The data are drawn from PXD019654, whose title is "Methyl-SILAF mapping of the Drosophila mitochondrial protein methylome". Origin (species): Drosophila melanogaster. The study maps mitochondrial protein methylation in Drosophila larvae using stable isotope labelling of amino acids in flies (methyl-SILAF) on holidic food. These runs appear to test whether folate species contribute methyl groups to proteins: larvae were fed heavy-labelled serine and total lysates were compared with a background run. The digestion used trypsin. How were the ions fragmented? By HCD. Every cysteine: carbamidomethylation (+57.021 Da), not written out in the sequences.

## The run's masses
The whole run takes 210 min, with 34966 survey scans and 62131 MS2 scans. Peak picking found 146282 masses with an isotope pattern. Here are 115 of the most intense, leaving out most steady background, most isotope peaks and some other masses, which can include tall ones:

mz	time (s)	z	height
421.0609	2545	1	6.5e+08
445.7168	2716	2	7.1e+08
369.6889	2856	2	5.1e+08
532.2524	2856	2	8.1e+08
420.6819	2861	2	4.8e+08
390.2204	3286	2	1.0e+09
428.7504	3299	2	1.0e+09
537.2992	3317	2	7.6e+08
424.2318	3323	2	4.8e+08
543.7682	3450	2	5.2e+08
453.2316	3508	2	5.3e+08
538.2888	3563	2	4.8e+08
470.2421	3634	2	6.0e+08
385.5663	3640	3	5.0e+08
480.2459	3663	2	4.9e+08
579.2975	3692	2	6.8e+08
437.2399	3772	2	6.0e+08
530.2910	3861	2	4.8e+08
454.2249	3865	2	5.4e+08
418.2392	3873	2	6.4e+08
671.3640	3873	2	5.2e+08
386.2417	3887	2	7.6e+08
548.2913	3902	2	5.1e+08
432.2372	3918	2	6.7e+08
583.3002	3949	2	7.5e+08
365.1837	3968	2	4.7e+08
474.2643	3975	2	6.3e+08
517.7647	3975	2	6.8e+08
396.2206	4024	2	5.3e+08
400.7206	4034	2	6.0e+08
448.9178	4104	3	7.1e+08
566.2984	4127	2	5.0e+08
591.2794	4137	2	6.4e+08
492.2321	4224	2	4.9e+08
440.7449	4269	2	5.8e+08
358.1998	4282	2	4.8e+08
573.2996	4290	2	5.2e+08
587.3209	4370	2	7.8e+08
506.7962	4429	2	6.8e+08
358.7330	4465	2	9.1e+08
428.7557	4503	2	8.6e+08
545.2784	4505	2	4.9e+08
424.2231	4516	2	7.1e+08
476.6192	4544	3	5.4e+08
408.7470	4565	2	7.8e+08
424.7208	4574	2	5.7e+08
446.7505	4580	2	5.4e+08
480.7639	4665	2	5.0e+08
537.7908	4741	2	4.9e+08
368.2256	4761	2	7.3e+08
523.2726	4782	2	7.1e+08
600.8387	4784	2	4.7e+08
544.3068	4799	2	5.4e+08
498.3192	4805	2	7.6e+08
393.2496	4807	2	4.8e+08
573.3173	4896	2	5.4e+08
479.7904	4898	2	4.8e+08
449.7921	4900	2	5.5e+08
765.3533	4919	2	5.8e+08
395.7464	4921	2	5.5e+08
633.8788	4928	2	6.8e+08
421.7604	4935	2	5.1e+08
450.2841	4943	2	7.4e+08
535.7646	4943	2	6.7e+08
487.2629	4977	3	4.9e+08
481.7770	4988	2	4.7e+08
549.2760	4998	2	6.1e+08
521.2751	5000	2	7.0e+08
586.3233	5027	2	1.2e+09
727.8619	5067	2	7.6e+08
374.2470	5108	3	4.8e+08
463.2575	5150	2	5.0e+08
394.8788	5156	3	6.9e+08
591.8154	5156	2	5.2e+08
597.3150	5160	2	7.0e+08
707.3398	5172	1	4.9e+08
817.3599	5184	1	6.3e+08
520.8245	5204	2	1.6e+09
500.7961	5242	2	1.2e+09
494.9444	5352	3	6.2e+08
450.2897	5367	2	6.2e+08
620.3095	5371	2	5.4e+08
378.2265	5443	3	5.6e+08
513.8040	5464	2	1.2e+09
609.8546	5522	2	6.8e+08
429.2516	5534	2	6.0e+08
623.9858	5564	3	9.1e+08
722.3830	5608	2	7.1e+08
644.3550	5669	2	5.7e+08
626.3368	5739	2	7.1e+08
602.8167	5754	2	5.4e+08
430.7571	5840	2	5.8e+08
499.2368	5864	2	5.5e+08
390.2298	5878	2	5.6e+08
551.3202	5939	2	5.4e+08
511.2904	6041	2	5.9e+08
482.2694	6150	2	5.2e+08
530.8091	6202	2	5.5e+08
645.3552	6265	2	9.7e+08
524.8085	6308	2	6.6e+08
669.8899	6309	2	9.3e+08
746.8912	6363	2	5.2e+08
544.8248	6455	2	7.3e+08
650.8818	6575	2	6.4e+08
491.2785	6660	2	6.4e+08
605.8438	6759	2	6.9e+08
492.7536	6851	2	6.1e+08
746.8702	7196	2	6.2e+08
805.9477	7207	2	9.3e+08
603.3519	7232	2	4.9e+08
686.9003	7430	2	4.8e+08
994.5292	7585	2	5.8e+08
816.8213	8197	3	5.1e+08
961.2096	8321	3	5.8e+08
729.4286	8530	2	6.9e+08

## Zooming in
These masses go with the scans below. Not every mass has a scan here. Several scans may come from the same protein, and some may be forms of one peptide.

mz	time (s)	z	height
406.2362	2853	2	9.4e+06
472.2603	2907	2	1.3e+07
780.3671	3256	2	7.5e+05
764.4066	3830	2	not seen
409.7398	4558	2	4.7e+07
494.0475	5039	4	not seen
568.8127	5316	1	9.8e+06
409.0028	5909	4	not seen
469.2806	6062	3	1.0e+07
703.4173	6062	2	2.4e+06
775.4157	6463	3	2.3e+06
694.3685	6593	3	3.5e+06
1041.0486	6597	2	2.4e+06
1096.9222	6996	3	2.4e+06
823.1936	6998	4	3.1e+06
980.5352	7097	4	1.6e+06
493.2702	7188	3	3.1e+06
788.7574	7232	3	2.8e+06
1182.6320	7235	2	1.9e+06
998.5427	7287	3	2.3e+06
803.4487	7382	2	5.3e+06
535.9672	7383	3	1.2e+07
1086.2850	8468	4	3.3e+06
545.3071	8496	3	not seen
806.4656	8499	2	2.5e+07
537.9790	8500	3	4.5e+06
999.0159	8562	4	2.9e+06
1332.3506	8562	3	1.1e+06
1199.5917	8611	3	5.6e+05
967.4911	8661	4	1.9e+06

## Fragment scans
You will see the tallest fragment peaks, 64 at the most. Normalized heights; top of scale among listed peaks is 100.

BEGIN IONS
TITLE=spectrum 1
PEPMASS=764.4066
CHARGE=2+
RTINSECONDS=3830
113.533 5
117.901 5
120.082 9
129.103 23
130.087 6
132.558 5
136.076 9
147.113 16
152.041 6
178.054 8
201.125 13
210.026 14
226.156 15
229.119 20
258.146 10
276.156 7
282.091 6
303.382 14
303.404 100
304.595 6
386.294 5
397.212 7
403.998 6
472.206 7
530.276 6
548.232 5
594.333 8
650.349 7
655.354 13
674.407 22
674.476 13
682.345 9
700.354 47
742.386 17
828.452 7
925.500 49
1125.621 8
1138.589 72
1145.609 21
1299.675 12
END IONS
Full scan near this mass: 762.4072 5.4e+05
Candidate: VESSSLPKPPTEEK - 90%
Ion assignments: 147.113 = y1+; 276.156 = y2+; 1125.621 = y10+; 1299.675 = y12+; 650.349 = y12++; 229.119 = b2+; 700.354 = b7+; 828.452 = b8+; 925.500 = b9+; 129.103 = y1-H2O+; 130.087 = y1-NH3+; 258.146 = y2-H2O+; 472.206 = b5-H2O+; 682.345 = b7-H2O+; 201.125 = a2+

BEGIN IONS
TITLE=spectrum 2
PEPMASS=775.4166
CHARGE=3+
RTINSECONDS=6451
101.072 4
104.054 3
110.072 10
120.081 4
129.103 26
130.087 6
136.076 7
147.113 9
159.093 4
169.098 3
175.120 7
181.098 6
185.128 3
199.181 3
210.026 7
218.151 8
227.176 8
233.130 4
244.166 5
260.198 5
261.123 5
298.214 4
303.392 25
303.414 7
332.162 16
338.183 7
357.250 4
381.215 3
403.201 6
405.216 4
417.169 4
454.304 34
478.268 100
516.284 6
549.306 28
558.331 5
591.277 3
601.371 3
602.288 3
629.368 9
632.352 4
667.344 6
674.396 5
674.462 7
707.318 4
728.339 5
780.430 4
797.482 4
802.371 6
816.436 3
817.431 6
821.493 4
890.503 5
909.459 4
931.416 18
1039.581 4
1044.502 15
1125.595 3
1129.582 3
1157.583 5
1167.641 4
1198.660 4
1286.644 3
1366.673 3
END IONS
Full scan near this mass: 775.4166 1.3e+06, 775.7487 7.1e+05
Candidate: SRESAAAEELIQNQTLEPPLK - 90%
Ion assignments: 147.113 = y1+; 260.198 = y2+; 357.250 = y3+; 454.304 = y4+; 797.482 = y7+; 1039.581 = y9+; 1167.641 = y10+; 602.288 = b6+; 802.371 = b8+; 931.416 = b9+; 1044.502 = b10+; 1157.583 = b11+; 129.103 = y1-H2O+; 130.087 = y1-NH3+; 632.352 = y11-NH3++; 1129.582 = a11+; 101.072 = imm. Q
Probably co-isolated: KFEADHPFVFAIK (2+), giving 405.216 = b3+; 591.277 = b5+; 728.339 = b6+; 821.493 = y7+

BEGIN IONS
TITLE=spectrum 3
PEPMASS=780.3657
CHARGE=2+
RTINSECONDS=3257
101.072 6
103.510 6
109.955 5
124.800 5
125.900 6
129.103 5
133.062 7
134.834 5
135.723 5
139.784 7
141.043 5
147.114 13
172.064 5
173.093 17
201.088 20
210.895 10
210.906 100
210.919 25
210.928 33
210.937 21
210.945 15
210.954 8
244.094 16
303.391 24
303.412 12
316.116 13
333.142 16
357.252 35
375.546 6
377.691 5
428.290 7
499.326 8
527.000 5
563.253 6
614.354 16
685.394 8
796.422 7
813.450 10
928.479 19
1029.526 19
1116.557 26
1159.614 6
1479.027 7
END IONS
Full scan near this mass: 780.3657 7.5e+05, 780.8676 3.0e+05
Candidate: AEDQSTDQADAAPIK - 99%
Ion assignments: 147.114 = y1+; 357.252 = y3+; 428.290 = y4+; 499.326 = y5+; 614.354 = y6+; 685.394 = y7+; 813.450 = y8+; 928.479 = y9+; 1029.526 = y10+; 1116.557 = y11+; 201.088 = b2+; 316.116 = b3+; 129.103 = y1-H2O+; 796.422 = y8-NH3+; 173.093 = a2+; 101.072 = imm. Q

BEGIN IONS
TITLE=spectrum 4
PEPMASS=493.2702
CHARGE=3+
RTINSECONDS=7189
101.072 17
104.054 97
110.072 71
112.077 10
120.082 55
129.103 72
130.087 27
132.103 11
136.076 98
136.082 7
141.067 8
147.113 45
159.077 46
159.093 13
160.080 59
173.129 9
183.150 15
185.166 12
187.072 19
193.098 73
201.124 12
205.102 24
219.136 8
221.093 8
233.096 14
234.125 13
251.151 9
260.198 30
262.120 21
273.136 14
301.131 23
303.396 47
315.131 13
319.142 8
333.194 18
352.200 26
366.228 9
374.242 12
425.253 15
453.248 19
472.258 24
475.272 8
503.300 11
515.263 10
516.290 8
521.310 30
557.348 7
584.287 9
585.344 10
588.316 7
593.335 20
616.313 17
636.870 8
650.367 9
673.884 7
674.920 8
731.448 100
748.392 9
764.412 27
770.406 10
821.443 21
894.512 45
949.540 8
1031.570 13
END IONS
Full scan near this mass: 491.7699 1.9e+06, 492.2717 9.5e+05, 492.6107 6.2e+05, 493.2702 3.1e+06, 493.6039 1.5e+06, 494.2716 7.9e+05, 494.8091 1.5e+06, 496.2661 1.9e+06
Candidate: MTTLHYPLFNIK - 99%
Ion assignments: 147.113 = y1+; 260.198 = y2+; 374.242 = y3+; 521.310 = y4+; 731.448 = y6+; 366.228 = y6++; 894.512 = y7+; 1031.570 = y8+; 516.290 = y8++; 673.884 = y11++; 233.096 = b2+; 584.287 = b5+; 129.103 = y1-H2O+; 130.087 = y1-NH3+; 503.300 = y4-H2O+; 205.102 = a2+; 234.125 = internal FN-CO; 251.151 = internal LH; 262.120 = internal FN; 273.136 = internal HY-CO; 301.131 = internal HY; 352.200 = internal TLH; 453.248 = internal TTLH; 472.258 = internal PLFN; 515.263 = internal TLHY; 585.344 = internal PLFNI; 104.054 = imm. M; 110.072 = imm. H; 120.082 = imm. F; 136.076 = imm. Y

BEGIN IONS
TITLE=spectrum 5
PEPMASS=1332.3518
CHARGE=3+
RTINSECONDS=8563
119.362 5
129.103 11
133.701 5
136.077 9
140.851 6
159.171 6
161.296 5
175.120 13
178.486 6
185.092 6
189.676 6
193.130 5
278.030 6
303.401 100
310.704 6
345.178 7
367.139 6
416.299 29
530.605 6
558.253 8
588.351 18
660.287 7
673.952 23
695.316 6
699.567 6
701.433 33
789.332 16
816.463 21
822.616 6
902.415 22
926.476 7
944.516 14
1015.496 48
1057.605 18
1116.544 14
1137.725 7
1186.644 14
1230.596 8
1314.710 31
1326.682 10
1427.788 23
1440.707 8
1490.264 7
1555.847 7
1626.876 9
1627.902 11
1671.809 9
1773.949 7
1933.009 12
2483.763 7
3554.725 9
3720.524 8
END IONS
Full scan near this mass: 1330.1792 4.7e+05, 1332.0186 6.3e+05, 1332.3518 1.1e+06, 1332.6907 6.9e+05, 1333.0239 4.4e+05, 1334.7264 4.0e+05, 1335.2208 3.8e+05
Candidate: KTDGEEELITNLNDVYNLGTFAQIQELQDLGDKLR isolated at M+2 - 70% or KTDGEEELITNLNDVYN[Deamidated]LGTFAQIQELQDLGDKLR isolated at M+1 - 25%
Either deamidation, or the instrument picked a heavier isotope.
Ion assignments, taking the likeliest candidate: 175.120 = y1+; 416.299 = y3+; 588.351 = y5+; 701.433 = y6+; 816.463 = y7+; 944.516 = y8+; 1057.605 = y9+; 1186.644 = y10+; 1314.710 = y11+; 1427.788 = y12+; 1555.847 = y13+; 1626.876 = y14+; 1773.949 = y15+; 345.178 = b3+; 660.287 = b6+; 789.332 = b7+; 902.415 = b8+; 1015.496 = b9+; 1116.544 = b10+; 1230.596 = b11+; 1671.809 = b15+; 1440.707 = b13-NH3+; 136.077 = imm. Y

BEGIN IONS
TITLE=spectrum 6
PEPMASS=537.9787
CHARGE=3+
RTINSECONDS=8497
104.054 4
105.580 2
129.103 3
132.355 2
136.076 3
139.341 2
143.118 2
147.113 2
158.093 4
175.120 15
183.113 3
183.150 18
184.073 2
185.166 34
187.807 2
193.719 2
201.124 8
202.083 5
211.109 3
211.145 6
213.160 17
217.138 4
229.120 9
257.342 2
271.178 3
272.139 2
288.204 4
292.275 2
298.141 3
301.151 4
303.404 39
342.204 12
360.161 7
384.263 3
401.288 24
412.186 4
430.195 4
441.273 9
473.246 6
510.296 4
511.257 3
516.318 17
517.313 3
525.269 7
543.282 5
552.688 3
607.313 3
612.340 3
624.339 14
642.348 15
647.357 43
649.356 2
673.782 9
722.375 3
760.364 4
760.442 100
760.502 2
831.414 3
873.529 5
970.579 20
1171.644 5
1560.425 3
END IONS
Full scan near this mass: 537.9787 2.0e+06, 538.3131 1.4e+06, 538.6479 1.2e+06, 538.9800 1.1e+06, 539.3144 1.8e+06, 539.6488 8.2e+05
Candidate: IVEVSNPIIMDLLR - 99%
Ion assignments: 175.120 = y1+; 288.204 = y2+; 401.288 = y3+; 516.318 = y4+; 647.357 = y5+; 760.442 = y6+; 873.529 = y7+; 970.579 = y8+; 213.160 = b2+; 342.204 = b3+; 441.273 = b4+; 642.348 = b6+; 158.093 = y1-NH3+; 271.178 = y2-NH3+; 384.263 = y3-NH3+; 510.296 = b5-H2O+; 624.339 = b6-H2O+; 722.375 = b7-NH3+; 185.166 = a2+; 183.150 = internal PI-CO; 184.073 = internal SN-H2O; 201.124 = internal VE-CO; 202.083 = internal SN; 211.109 = internal VE-H2O; 211.145 = internal PI; 229.120 = internal VE; 301.151 = internal VSN; 360.161 = internal IMD; 430.195 = internal EVSN; 473.246 = internal IIMD; 104.054 = imm. M

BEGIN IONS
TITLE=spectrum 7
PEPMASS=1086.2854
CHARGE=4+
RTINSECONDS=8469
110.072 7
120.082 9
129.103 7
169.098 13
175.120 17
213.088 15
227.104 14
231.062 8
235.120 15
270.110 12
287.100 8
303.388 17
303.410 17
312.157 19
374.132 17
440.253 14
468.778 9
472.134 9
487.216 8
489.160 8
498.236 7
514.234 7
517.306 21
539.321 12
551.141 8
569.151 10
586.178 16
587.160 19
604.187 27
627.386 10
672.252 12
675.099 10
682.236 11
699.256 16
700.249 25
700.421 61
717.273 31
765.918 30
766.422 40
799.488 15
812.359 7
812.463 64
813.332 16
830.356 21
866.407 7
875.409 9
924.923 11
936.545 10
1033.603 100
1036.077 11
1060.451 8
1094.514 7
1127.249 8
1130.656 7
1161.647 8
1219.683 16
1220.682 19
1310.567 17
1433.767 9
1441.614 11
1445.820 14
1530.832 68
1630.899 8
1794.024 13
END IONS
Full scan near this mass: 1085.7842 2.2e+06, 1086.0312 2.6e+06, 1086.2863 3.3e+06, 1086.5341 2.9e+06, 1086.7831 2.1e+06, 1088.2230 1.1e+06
Candidate: DDSNGDIIMGPDLMSDQDTHLPATVAVPDVWPHVPLLAMR isolated at M+3 - 90%
Ion assignments: 175.120 = y1+; 700.421 = y6+; 799.488 = y7+; 936.545 = y8+; 468.778 = y8++; 1033.603 = y9+; 517.306 = y9++; 1219.683 = y10+; 440.253 = y11+++; 1433.767 = y12+; 1530.832 = y13+; 765.918 = y13++; 231.062 = b2+; 489.160 = b5+; 604.187 = b6+; 717.273 = b7+; 830.356 = b8+; 472.134 = b5-NH3+; 586.178 = b6-H2O+; 587.160 = b6-NH3+; 699.256 = b7-H2O+; 700.249 = b7-NH3+; 813.332 = b8-NH3+; 169.098 = internal PA; 213.088 = internal PD; 235.120 = internal PH; 270.110 = internal GPD; 287.100 = internal NGD; 312.157 = internal VPD; 374.132 = internal DSNG; 498.236 = internal PDVW; 539.321 = internal PATVAV; 110.072 = imm. H; 766.422 = y13++ iso1; 1220.682 = y10+ iso1

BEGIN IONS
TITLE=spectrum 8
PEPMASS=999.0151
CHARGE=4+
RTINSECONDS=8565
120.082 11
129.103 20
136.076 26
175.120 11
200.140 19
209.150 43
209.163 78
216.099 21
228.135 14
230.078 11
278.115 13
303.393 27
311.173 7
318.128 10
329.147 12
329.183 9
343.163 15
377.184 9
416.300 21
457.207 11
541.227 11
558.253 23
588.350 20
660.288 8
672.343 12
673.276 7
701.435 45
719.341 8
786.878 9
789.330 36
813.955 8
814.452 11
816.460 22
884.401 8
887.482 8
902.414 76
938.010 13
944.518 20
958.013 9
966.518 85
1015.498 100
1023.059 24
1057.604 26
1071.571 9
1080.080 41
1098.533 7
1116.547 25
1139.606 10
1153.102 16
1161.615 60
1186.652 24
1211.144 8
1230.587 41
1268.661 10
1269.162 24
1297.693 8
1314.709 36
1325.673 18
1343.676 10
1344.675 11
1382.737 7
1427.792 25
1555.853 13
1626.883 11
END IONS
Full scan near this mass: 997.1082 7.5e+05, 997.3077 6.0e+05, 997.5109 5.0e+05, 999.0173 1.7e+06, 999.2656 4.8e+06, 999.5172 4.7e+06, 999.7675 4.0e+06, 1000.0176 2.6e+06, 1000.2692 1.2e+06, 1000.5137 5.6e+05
Candidate: KTDGEEELITNLNDVYNLGTFAQIQELQDLGDKLR - 99%
Ion assignments: 175.120 = y1+; 416.300 = y3+; 588.350 = y5+; 701.435 = y6+; 816.460 = y7+; 944.518 = y8+; 1057.604 = y9+; 1186.652 = y10+; 1314.709 = y11+; 1427.792 = y12+; 1555.853 = y13+; 1626.883 = y14+; 813.955 = y14++; 887.482 = y15++; 938.010 = y16++; 966.518 = y17++; 1023.059 = y18++; 1080.080 = y19++; 1161.615 = y20++; 1211.144 = y21++; 1268.661 = y22++; 1325.673 = y23++; 660.288 = b6+; 789.330 = b7+; 902.414 = b8+; 1015.498 = b9+; 1116.547 = b10+; 1230.587 = b11+; 1343.676 = b12+; 672.343 = b12++; 786.878 = b14++; 200.140 = y3-NH3++; 958.013 = y17-NH3++; 1071.571 = y19-NH3++; 1153.102 = y20-NH3++; 884.401 = b8-H2O+; 1098.533 = b10-H2O+; 216.099 = internal TN; 228.135 = internal NL; 230.078 = internal ND; 278.115 = internal YN; 311.173 = internal ITN-H2O; 329.147 = internal NDV; 329.183 = internal ITN; 343.163 = internal LND; 377.184 = internal VYN; 457.207 = internal NLND; 120.082 = imm. F; 136.076 = imm. Y; 814.452 = y14++ iso1; 1269.162 = y22++ iso1; 1344.675 = b12+ iso1

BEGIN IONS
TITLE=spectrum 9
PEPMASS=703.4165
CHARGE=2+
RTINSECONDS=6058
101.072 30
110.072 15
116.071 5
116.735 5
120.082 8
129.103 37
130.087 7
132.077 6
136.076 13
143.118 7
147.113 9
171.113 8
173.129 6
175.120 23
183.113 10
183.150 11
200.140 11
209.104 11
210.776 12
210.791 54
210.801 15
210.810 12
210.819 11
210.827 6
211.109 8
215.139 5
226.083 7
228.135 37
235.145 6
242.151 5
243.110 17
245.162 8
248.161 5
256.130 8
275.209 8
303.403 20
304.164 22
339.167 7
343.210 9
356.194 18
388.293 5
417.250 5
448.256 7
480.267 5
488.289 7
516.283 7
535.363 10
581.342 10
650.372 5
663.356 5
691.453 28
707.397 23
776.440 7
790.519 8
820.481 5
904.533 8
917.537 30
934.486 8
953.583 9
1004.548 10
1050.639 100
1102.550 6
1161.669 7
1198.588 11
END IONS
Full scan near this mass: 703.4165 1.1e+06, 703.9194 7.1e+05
Candidate: LNQPYVGVFLKK - 99%
Ion assignments: 147.113 = y1+; 275.209 = y2+; 388.293 = y3+; 535.363 = y4+; 691.453 = y6+; 790.519 = y7+; 953.583 = y8+; 1050.639 = y9+; 228.135 = b2+; 356.194 = b3+; 129.103 = y1-H2O+; 130.087 = y1-NH3+; 1161.669 = y10-NH3+; 581.342 = y10-NH3++; 211.109 = b2-NH3+; 339.167 = b3-NH3+; 200.140 = a2+; 304.164 = internal GVF; 417.250 = internal GVFL; 516.283 = internal PYVGV; 663.356 = internal PYVGVF; 101.072 = imm. Q; 120.082 = imm. F; 136.076 = imm. Y
Probably co-isolated: AKLNSFICPGTPIGGLHPAR (3+), giving 175.120 = y1+; 343.210 = y3+; 480.267 = y4+; 650.372 = y6+; 707.397 = y7+; 820.481 = y8+; 917.537 = y9+; 934.486 = b8+

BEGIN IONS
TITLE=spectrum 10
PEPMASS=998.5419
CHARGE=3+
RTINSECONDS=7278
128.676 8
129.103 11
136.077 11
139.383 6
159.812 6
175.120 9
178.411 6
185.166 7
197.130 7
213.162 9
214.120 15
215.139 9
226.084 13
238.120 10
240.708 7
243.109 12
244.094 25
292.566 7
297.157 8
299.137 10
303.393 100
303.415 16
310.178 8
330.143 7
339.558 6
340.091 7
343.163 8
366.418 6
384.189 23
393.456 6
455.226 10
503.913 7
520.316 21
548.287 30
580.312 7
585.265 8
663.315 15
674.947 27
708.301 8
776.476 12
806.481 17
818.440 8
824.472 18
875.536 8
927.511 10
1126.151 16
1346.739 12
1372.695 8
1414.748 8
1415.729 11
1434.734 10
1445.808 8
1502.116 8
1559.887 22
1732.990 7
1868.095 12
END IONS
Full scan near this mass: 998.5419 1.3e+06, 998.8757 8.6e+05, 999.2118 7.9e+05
Candidate: ENVNQSAPSAQPVLIVEVENVKQPIYK - 90%
Ion assignments: 310.178 = y2+; 520.316 = y4+; 776.476 = y6+; 875.536 = y7+; 1346.739 = y11+; 1445.808 = y12+; 1868.095 = y16+; 1126.151 = y20++; 244.094 = b2+; 343.163 = b3+; 585.265 = b5+; 129.103 = y1-H2O+; 226.084 = b2-H2O+; 1415.729 = b26-NH3++; 297.157 = internal AQP; 330.143 = internal NQS; 384.189 = internal QSAP; 580.312 = internal PSAQPV; 136.077 = imm. Y

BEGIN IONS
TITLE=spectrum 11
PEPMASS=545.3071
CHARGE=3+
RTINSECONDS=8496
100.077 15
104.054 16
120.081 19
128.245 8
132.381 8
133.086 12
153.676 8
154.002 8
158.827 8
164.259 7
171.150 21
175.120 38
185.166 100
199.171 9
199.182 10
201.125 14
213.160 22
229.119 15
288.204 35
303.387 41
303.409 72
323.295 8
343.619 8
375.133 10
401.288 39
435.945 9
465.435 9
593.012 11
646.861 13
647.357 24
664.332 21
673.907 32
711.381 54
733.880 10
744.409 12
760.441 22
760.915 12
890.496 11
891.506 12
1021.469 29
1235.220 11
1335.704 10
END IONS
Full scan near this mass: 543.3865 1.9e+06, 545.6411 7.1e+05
Against scan 6, this peptide measures about 21.99 Da heavier. Shared peaks include scan 6's b2+, y1+, y2+, y3+, y5+ and y6+. Shifted by that mass: that scan's b6+ to 664.332.
Candidate: IVEVSNPIIMDLLR, carrying a sodium ion in place of a proton (+21.982 Da) at an undetermined site - 90%
Ion assignments: 175.120 = y1+; 288.204 = y2+; 401.288 = y3+; 647.357 = y5+; 760.441 = y6+; 711.381 = y12++; 760.915 = y13++; 213.160 = b2+; 664.332 = b6+; 185.166 = a2+; 201.125 = internal DL-CO; 229.119 = internal DL; 104.054 = imm. M

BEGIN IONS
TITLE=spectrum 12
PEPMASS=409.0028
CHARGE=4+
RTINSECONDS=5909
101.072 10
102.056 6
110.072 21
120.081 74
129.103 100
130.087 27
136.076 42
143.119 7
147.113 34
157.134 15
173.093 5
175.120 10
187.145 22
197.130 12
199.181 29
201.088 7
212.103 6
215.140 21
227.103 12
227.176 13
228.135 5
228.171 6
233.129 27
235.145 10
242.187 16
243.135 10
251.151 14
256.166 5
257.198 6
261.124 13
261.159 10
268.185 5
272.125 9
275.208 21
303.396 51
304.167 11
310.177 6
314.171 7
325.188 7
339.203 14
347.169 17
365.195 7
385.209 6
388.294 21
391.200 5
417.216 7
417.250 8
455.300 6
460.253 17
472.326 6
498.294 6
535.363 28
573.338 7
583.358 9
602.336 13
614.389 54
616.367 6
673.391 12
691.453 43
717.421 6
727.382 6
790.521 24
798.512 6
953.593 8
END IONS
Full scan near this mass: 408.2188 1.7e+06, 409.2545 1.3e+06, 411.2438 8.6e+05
Compared with scan 9, this peptide measures about 227.16 Da heavier. The peaks in common include that scan's y1+, y2+, y3+, y4+, y6+, y7+ and y8+. Moved by the same mass: scan 9's b2+ to 455.300 (b4+ here), b3+ to 583.358 (b5+ here).
Candidate: VKLNQPYVGVFLKK - 99%
Ion assignments: 147.113 = y1+; 275.208 = y2+; 388.294 = y3+; 535.363 = y4+; 268.185 = y4++; 691.453 = y6+; 790.521 = y7+; 953.593 = y8+; 228.171 = b2+; 455.300 = b4+; 583.358 = b5+; 129.103 = y1-H2O+; 130.087 = y1-NH3+; 257.198 = y2-H2O+; 256.166 = internal VGV; 304.167 = internal GVF; 417.216 = internal PYVG; 417.250 = internal GVFL; 101.072 = imm. Q; 120.081 = imm. F; 136.076 = imm. Y

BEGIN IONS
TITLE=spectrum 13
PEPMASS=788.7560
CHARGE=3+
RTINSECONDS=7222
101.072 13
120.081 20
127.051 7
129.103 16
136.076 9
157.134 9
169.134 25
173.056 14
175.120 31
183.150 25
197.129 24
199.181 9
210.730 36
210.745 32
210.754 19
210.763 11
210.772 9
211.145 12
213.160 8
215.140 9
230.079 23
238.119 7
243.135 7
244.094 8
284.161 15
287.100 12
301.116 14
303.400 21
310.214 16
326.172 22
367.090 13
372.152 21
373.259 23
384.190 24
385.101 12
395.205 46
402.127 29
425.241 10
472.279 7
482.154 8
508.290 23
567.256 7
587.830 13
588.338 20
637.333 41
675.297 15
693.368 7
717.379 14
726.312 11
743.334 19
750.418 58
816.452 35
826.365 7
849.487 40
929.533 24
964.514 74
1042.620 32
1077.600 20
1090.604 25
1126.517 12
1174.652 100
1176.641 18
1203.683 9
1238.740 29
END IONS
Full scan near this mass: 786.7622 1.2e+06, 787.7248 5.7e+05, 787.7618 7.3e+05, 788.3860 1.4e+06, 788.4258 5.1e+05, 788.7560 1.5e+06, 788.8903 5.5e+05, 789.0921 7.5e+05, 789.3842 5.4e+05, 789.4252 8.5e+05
Relative to scan 10, the neutral mass is about 629.36 Da lighter. The peaks in common include that scan's b2+. Moved by the same mass: that scan's y11+ to 717.379 (y6+ here), y12+ to 816.452 (y7+ here), y16+ to 1238.740 (y11+ here).
Candidate: ENVNQSAPSAQPVLIVEVENVK - 90%
Ion assignments: 588.338 = y5+; 717.379 = y6+; 816.452 = y7+; 929.533 = y8+; 1042.620 = y9+; 1238.740 = y11+; 244.094 = b2+; 743.334 = b7+; 1126.517 = b11+; 129.103 = y1-H2O+; 567.256 = b5-H2O+; 726.312 = b7-NH3+; 101.072 = imm. Q

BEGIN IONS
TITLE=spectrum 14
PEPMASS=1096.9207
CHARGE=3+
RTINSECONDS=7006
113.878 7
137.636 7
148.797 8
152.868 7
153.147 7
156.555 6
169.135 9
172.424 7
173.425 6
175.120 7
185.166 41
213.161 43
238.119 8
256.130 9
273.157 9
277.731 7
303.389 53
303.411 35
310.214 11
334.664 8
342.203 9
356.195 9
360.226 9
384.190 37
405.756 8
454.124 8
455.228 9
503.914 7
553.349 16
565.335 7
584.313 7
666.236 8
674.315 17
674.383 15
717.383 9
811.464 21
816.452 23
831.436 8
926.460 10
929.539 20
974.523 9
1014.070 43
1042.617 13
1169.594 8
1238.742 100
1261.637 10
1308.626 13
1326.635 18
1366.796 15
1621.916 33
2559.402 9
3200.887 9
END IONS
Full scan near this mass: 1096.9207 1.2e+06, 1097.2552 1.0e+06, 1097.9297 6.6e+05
Against scan 13, the neutral mass is about 924.49 Da heavier. Shared peaks include scan 13's y6+, y7+, y8+, y9+ and y11+.
Candidate: IVEPETGAKENVNQSAPSAQPVLIVEVENVK - 90%
Ion assignments: 360.226 = y3+; 717.383 = y6+; 816.452 = y7+; 929.539 = y8+; 1042.617 = y9+; 1238.742 = y11+; 1366.796 = y12+; 1621.916 = y15+; 811.464 = y15++; 213.161 = b2+; 342.203 = b3+; 926.460 = b18++; 185.166 = a2+; 238.119 = internal SAP-H2O; 256.130 = internal SAP; 310.214 = internal PVL; 384.190 = internal QSAP

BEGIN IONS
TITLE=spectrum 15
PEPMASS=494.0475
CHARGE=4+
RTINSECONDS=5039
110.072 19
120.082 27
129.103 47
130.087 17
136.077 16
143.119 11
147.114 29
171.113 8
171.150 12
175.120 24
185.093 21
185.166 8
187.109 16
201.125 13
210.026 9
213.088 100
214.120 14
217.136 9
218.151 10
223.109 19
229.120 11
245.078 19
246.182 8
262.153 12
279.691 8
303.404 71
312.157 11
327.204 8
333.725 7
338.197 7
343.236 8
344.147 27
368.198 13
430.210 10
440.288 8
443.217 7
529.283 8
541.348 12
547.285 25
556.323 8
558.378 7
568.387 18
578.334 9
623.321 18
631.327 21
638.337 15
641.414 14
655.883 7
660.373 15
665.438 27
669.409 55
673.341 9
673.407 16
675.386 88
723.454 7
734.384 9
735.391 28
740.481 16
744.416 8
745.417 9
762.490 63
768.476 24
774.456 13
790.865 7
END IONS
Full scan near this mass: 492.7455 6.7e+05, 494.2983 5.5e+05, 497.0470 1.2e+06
Candidate: IRITGQVVEDVPPPKPVK isolated at M+1 - 99%
Ion assignments: 147.114 = y1+; 246.182 = y2+; 343.236 = y3+; 568.387 = y5+; 665.438 = y6+; 762.490 = y7+; 541.348 = b5+; 669.409 = b6+; 768.476 = b7+; 129.103 = y1-H2O+; 130.087 = y1-NH3+; 641.414 = a6+; 740.481 = a7+; 312.157 = internal DVP; 327.204 = internal QVV; 344.147 = internal VED; 443.217 = internal VVED

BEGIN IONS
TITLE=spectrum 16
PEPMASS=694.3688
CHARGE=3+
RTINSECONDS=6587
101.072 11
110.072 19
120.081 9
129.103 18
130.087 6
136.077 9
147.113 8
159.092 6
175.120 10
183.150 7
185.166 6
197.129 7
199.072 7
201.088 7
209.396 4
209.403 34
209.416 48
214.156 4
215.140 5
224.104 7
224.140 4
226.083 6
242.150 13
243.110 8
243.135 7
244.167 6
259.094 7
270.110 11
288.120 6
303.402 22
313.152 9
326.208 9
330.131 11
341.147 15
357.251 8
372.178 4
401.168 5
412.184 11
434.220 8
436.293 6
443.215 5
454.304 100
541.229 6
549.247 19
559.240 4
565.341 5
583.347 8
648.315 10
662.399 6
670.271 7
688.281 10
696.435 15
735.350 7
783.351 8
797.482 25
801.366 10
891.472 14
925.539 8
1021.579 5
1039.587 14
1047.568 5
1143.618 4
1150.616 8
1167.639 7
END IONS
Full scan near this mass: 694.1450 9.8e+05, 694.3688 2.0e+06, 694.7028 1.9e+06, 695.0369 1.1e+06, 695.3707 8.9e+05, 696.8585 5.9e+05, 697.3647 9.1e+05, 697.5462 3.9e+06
Relative to scan 2, this peptide measures about 243.14 Da lighter. Recurring here: that scan's y1+, y3+, y4+, y7+, y9+ and y10+. Shifted by that mass: scan 2's b8+ to 559.240 (b6+ here), b9+ to 688.281 (b7+ here), b10+ to 801.366 (b8+ here).
Candidate: ESAAAEELIQNQTLEPPLK - 99%
Ion assignments: 147.113 = y1+; 357.251 = y3+; 454.304 = y4+; 583.347 = y5+; 696.435 = y6+; 797.482 = y7+; 925.539 = y8+; 1039.587 = y9+; 1167.639 = y10+; 288.120 = b3+; 559.240 = b6+; 688.281 = b7+; 801.366 = b8+; 129.103 = y1-H2O+; 130.087 = y1-NH3+; 436.293 = y4-H2O+; 565.341 = y5-H2O+; 1021.579 = y9-H2O+; 1150.616 = y10-NH3+; 199.072 = b2-H2O+; 270.110 = b3-H2O+; 341.147 = b4-H2O+; 412.184 = b5-H2O+; 541.229 = b6-H2O+; 670.271 = b7-H2O+; 783.351 = b8-H2O+; 197.129 = internal TL-H2O; 201.088 = internal AE; 214.156 = internal IQ-CO; 215.140 = internal TL; 242.150 = internal IQ; 243.110 = internal QN; 243.135 = internal EL; 259.094 = internal EE; 330.131 = internal AEE; 372.178 = internal EEL; 401.168 = internal AAEE; 443.215 = internal AEEL; 101.072 = imm. Q

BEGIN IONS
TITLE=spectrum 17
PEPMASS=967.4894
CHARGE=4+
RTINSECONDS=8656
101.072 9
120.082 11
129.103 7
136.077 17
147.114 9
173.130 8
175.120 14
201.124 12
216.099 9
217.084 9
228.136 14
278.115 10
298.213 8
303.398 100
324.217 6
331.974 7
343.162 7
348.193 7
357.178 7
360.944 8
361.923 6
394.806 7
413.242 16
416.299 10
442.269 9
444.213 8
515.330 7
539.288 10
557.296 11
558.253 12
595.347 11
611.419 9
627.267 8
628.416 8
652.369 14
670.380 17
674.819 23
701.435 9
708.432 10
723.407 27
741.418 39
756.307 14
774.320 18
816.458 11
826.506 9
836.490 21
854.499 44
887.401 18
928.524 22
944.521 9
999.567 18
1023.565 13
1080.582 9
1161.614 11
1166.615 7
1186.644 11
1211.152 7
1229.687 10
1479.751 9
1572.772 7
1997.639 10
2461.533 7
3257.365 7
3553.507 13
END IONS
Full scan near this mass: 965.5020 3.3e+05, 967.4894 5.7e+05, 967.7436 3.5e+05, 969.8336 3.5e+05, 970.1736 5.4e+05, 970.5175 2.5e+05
Candidate: TDGEEELITNLNDVYNLGTFAQIQELQDLGDKLR isolated at M+2 - 70% or TDGEEELITN[Deamidated]LNDVYNLGTFAQIQELQDLGDKLR isolated at M+1 - 10% or TDGEEELITNLN[Deamidated]DVYNLGTFAQIQELQDLGDKLR isolated at M+1 - 5%
Either deamidation, or the instrument picked a heavier isotope.
Ion assignments, taking the likeliest candidate: 175.120 = y1+; 416.299 = y3+; 701.435 = y6+; 816.458 = y7+; 944.521 = y8+; 1186.644 = y10+; 1161.614 = y20++; 1211.152 = y21++; 217.084 = b2+; 774.320 = b7+; 887.401 = b8+; 756.307 = b7-H2O+; 101.072 = imm. Q; 120.082 = imm. F; 136.077 = imm. Y

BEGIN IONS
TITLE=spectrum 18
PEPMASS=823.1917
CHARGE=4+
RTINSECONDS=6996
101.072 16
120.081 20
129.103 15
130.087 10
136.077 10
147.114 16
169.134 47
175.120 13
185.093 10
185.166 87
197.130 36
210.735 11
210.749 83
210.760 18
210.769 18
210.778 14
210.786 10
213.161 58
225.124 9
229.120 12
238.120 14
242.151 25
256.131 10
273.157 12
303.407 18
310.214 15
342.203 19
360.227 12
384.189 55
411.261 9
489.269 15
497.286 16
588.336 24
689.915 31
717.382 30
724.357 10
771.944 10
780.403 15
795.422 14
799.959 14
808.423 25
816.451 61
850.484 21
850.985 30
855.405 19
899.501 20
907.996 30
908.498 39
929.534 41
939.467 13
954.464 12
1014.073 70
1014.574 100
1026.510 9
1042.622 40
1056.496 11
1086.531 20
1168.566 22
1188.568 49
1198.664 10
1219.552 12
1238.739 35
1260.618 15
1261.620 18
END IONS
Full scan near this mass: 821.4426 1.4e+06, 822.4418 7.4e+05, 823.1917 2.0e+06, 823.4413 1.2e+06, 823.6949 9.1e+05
Candidate: IVEPETGAKENVNQSAPSAQPVLIVEVENVK isolated at M+1 - 40% or IVEPETGAKENVN[Deamidated]QSAPSAQPVLIVEVENVK - 20% or IVEPETGAKEN[Deamidated]VNQSAPSAQPVLIVEVENVK - 15%
Either deamidation, or the instrument picked a heavier isotope.
Ion assignments, taking the likeliest candidate: 147.114 = y1+; 360.227 = y3+; 489.269 = y4+; 588.336 = y5+; 717.382 = y6+; 816.451 = y7+; 929.534 = y8+; 1042.622 = y9+; 1238.739 = y11+; 213.161 = b2+; 342.203 = b3+; 129.103 = y1-H2O+; 130.087 = y1-NH3+; 185.166 = a2+; 238.120 = internal SAP-H2O; 256.131 = internal SAP; 310.214 = internal PVL; 384.189 = internal QSAP; 101.072 = imm. Q

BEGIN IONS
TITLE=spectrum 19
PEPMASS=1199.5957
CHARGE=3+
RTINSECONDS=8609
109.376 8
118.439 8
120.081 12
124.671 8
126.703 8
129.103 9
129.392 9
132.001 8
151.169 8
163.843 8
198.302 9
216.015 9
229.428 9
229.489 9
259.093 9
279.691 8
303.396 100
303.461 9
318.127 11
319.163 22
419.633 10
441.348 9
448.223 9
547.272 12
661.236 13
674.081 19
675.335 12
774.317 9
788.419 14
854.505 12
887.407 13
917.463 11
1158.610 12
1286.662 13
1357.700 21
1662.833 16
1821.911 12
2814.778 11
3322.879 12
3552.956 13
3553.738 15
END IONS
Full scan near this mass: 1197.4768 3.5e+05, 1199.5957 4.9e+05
Candidate: TDGEEELITNLNDVYNLGTFAQIQELQDLGDK isolated at M+1 - 80%
Ion assignments: 319.163 = y3+; 547.272 = y5+; 675.335 = y6+; 788.419 = y7+; 917.463 = y8+; 1158.610 = y10+; 1286.662 = y11+; 1357.700 = y12+; 1662.833 = y15+; 661.236 = b6+; 774.317 = b7+; 887.407 = b8+; 129.103 = y1-H2O+; 448.223 = internal YNLG; 120.081 = imm. F

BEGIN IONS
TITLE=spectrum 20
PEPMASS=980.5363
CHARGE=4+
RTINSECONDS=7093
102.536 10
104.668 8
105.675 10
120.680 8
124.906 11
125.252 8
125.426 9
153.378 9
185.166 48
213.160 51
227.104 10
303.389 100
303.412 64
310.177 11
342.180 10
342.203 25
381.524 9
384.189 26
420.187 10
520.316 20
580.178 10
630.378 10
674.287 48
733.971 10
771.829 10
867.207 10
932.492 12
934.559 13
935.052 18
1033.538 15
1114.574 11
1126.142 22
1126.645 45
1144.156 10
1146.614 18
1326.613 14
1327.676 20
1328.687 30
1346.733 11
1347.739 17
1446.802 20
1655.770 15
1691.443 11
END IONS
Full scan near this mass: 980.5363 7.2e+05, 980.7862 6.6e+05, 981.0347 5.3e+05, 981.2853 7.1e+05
Candidate: IVEPETGAKENVNQSAPSAQPVLIVEVENVKQPIYK isolated at M+1 - 45% or IVEPETGAKENVNQSAPSAQPVLIVEVEN[Deamidated]VKQPIYK - 5%
Either deamidation, or the instrument picked a heavier isotope.
Ion assignments, taking the likeliest candidate: 310.177 = y2+; 520.316 = y4+; 1346.733 = y11+; 934.559 = y16++; 1126.142 = y20++; 213.160 = b2+; 342.203 = b3+; 185.166 = a2+; 342.180 = internal VNQ; 384.189 = internal QSAP; 935.052 = y16++ iso1; 1126.645 = y20++ iso1; 1347.739 = y11+ iso1

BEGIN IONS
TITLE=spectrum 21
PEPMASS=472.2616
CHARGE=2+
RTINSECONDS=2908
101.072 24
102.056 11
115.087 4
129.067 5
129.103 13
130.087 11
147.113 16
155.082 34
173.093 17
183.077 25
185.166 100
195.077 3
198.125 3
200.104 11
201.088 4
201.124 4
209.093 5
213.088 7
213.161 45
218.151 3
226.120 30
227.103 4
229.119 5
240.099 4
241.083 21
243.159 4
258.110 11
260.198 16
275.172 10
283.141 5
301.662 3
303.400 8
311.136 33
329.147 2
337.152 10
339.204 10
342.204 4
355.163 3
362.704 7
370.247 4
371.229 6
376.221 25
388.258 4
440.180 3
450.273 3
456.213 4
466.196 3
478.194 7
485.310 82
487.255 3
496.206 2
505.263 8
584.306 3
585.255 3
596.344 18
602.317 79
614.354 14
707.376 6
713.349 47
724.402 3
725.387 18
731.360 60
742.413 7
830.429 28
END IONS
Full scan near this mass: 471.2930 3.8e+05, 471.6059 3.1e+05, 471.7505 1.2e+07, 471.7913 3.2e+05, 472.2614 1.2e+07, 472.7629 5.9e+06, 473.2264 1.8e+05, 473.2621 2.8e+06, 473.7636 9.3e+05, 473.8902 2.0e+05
Candidate: IVEPETGAK - 99%
Ion assignments: 147.113 = y1+; 218.151 = y2+; 275.172 = y3+; 376.221 = y4+; 505.263 = y5+; 602.317 = y6+; 301.662 = y6++; 731.360 = y7+; 830.429 = y8+; 213.161 = b2+; 342.204 = b3+; 129.103 = y1-H2O+; 130.087 = y1-NH3+; 201.124 = y2-NH3+; 487.255 = y5-H2O+; 584.306 = y6-H2O+; 713.349 = y7-H2O+; 185.166 = a2+; 101.072 = internal GA-CO; 129.067 = internal GA; 209.093 = internal EP-H2O; 227.103 = internal EP; 229.119 = internal VE; 456.213 = internal PETGA; 102.056 = imm. E
Probably co-isolated: EAQEPQIK (2+), giving 201.088 = b2+; 260.198 = y2+; 329.147 = b3+; 388.258 = y3+; 485.310 = y4+; 614.354 = y5+; 742.413 = y6+

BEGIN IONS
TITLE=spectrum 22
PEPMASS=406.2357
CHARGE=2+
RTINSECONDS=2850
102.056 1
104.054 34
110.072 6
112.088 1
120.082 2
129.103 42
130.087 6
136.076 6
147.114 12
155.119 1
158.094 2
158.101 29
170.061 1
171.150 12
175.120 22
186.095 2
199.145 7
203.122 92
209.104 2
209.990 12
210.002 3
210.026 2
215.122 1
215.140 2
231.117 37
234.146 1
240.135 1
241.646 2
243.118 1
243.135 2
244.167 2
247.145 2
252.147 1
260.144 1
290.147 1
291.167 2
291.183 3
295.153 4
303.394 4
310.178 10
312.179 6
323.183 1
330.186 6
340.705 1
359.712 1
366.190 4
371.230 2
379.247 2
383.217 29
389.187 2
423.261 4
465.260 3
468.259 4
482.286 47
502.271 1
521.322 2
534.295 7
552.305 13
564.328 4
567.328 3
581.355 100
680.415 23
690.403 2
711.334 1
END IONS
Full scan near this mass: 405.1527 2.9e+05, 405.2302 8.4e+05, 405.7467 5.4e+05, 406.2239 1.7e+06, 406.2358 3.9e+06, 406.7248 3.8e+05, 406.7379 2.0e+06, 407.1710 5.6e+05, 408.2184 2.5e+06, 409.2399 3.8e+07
Candidate: MVVVAHR - 99%
Ion assignments: 175.120 = y1+; 312.179 = y2+; 383.217 = y3+; 482.286 = y4+; 241.646 = y4++; 581.355 = y5+; 291.183 = y5++; 231.117 = b2+; 330.186 = b3+; 158.094 = y1-NH3+; 295.153 = y2-NH3+; 366.190 = y3-NH3+; 465.260 = y4-NH3+; 564.328 = y5-NH3+; 310.178 = b6-H2O++; 203.122 = a2+; 171.150 = internal VV-CO; 199.145 = internal VV; 209.104 = internal AH; 104.054 = imm. M; 110.072 = imm. H; 112.088 = imm. R-NH3

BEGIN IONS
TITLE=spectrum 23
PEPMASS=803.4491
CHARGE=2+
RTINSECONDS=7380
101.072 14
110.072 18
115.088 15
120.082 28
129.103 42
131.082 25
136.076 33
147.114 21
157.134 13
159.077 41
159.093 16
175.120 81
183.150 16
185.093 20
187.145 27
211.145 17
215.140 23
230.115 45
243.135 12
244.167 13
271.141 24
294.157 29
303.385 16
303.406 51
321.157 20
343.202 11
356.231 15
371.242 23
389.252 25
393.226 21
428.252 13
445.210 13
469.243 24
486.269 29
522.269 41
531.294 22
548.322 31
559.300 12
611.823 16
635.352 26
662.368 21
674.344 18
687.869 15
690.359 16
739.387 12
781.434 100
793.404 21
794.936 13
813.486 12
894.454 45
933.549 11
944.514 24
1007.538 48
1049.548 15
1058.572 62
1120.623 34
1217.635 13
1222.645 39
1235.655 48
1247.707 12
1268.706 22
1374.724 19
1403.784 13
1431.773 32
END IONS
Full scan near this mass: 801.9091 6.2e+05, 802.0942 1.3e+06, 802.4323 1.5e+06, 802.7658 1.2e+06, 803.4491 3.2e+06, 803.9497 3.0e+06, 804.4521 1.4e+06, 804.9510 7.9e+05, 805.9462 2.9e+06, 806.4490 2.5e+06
Candidate: TLRDIITMNPLYR - 99%
Ion assignments: 175.120 = y1+; 548.322 = y4+; 662.368 = y5+; 793.404 = y6+; 894.454 = y7+; 1007.538 = y8+; 1120.623 = y9+; 1235.655 = y10+; 215.140 = b2+; 371.242 = b3+; 486.269 = b4+; 813.486 = b7+; 1058.572 = b9+; 1268.706 = b11+; 1431.773 = b12+; 321.157 = y2-NH3+; 531.294 = y4-NH3+; 1217.635 = y10-H2O+; 1374.724 = y11-NH3+; 687.869 = y11-NH3++; 469.243 = b4-NH3+; 187.145 = a2+; 1403.784 = a12+; 794.936 = parent-NH3++; 183.150 = internal PL-CO; 211.145 = internal PL; 136.076 = imm. Y

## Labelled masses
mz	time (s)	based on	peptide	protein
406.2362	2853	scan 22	MVVVAHR	Lon
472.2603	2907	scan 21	IVEPETGAK	Lon
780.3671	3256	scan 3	AEDQSTDQADAAPIK	Lon
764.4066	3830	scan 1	VESSSLPKPPTEEK	Lon
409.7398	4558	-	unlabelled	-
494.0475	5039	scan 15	IRITGQVVEDVPPPKPVK isolated at M+1	Lon
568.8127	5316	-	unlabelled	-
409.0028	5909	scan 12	VKLNQPYVGVFLKK	Lon
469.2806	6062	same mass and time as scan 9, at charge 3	LNQPYVGVFLKK	Lon
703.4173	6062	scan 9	LNQPYVGVFLKK	Lon
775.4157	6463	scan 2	SRESAAAEELIQNQTLEPPLK	Lon
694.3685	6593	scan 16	ESAAAEELIQNQTLEPPLK	Lon
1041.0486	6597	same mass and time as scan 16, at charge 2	ESAAAEELIQNQTLEPPLK	Lon
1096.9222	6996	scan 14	IVEPETGAKENVNQSAPSAQPVLIVEVENVK	Lon
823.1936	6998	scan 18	IVEPETGAKENVNQSAPSAQPVLIVEVENVK isolated at M+1 (only a guess)	Lon, if the peptide is right
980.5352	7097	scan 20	IVEPETGAKENVNQSAPSAQPVLIVEVENVKQPIYK isolated at M+1 (only a guess)	Lon, if the peptide is right
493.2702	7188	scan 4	MTTLHYPLFNIK	Lon
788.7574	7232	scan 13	ENVNQSAPSAQPVLIVEVENVK	Lon
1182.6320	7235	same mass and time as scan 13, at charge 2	ENVNQSAPSAQPVLIVEVENVK	Lon
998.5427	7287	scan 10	ENVNQSAPSAQPVLIVEVENVKQPIYK	Lon
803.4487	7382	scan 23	TLRDIITMNPLYR	Lon
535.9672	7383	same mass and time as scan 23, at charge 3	TLRDIITMNPLYR	Lon
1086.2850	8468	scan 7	DDSNGDIIMGPDLMSDQDTHLPATVAVPDVWPHVPLLAMR isolated at M+3	Lon
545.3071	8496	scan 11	IVEVSNPIIMDLLR with a sodium ion in place of a proton (+21.982 Da); the site is not settled	Lon
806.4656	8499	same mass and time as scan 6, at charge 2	IVEVSNPIIMDLLR	Lon
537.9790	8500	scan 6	IVEVSNPIIMDLLR	Lon
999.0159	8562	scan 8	KTDGEEELITNLNDVYNLGTFAQIQELQDLGDKLR	Lon
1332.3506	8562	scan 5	KTDGEEELITNLNDVYNLGTFAQIQELQDLGDKLR isolated at M+2 (uncertain)	Lon
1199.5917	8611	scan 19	TDGEEELITNLNDVYNLGTFAQIQELQDLGDK isolated at M+1 (uncertain)	Lon, if the peptide is right
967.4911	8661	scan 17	TDGEEELITNLNDVYNLGTFAQIQELQDLGDKLR isolated at M+2 (uncertain)	Lon

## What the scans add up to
- Scans 1, 2, 3, 4, 5, 6, 7, 8, 9, 10, 11, 12, 13, 14, 15, 16, 17, 21, 22 and 23: 18 peptides of Lon protease homolog, mitochondrial (Lon, Q7KUT2). These scans cover residues 61-100, 111-124, 127-181, 183-212, 217-231, 252-272, 276-325 and 340-352 of its 1024 residues. Scans 18, 19 and 20 may belong here too.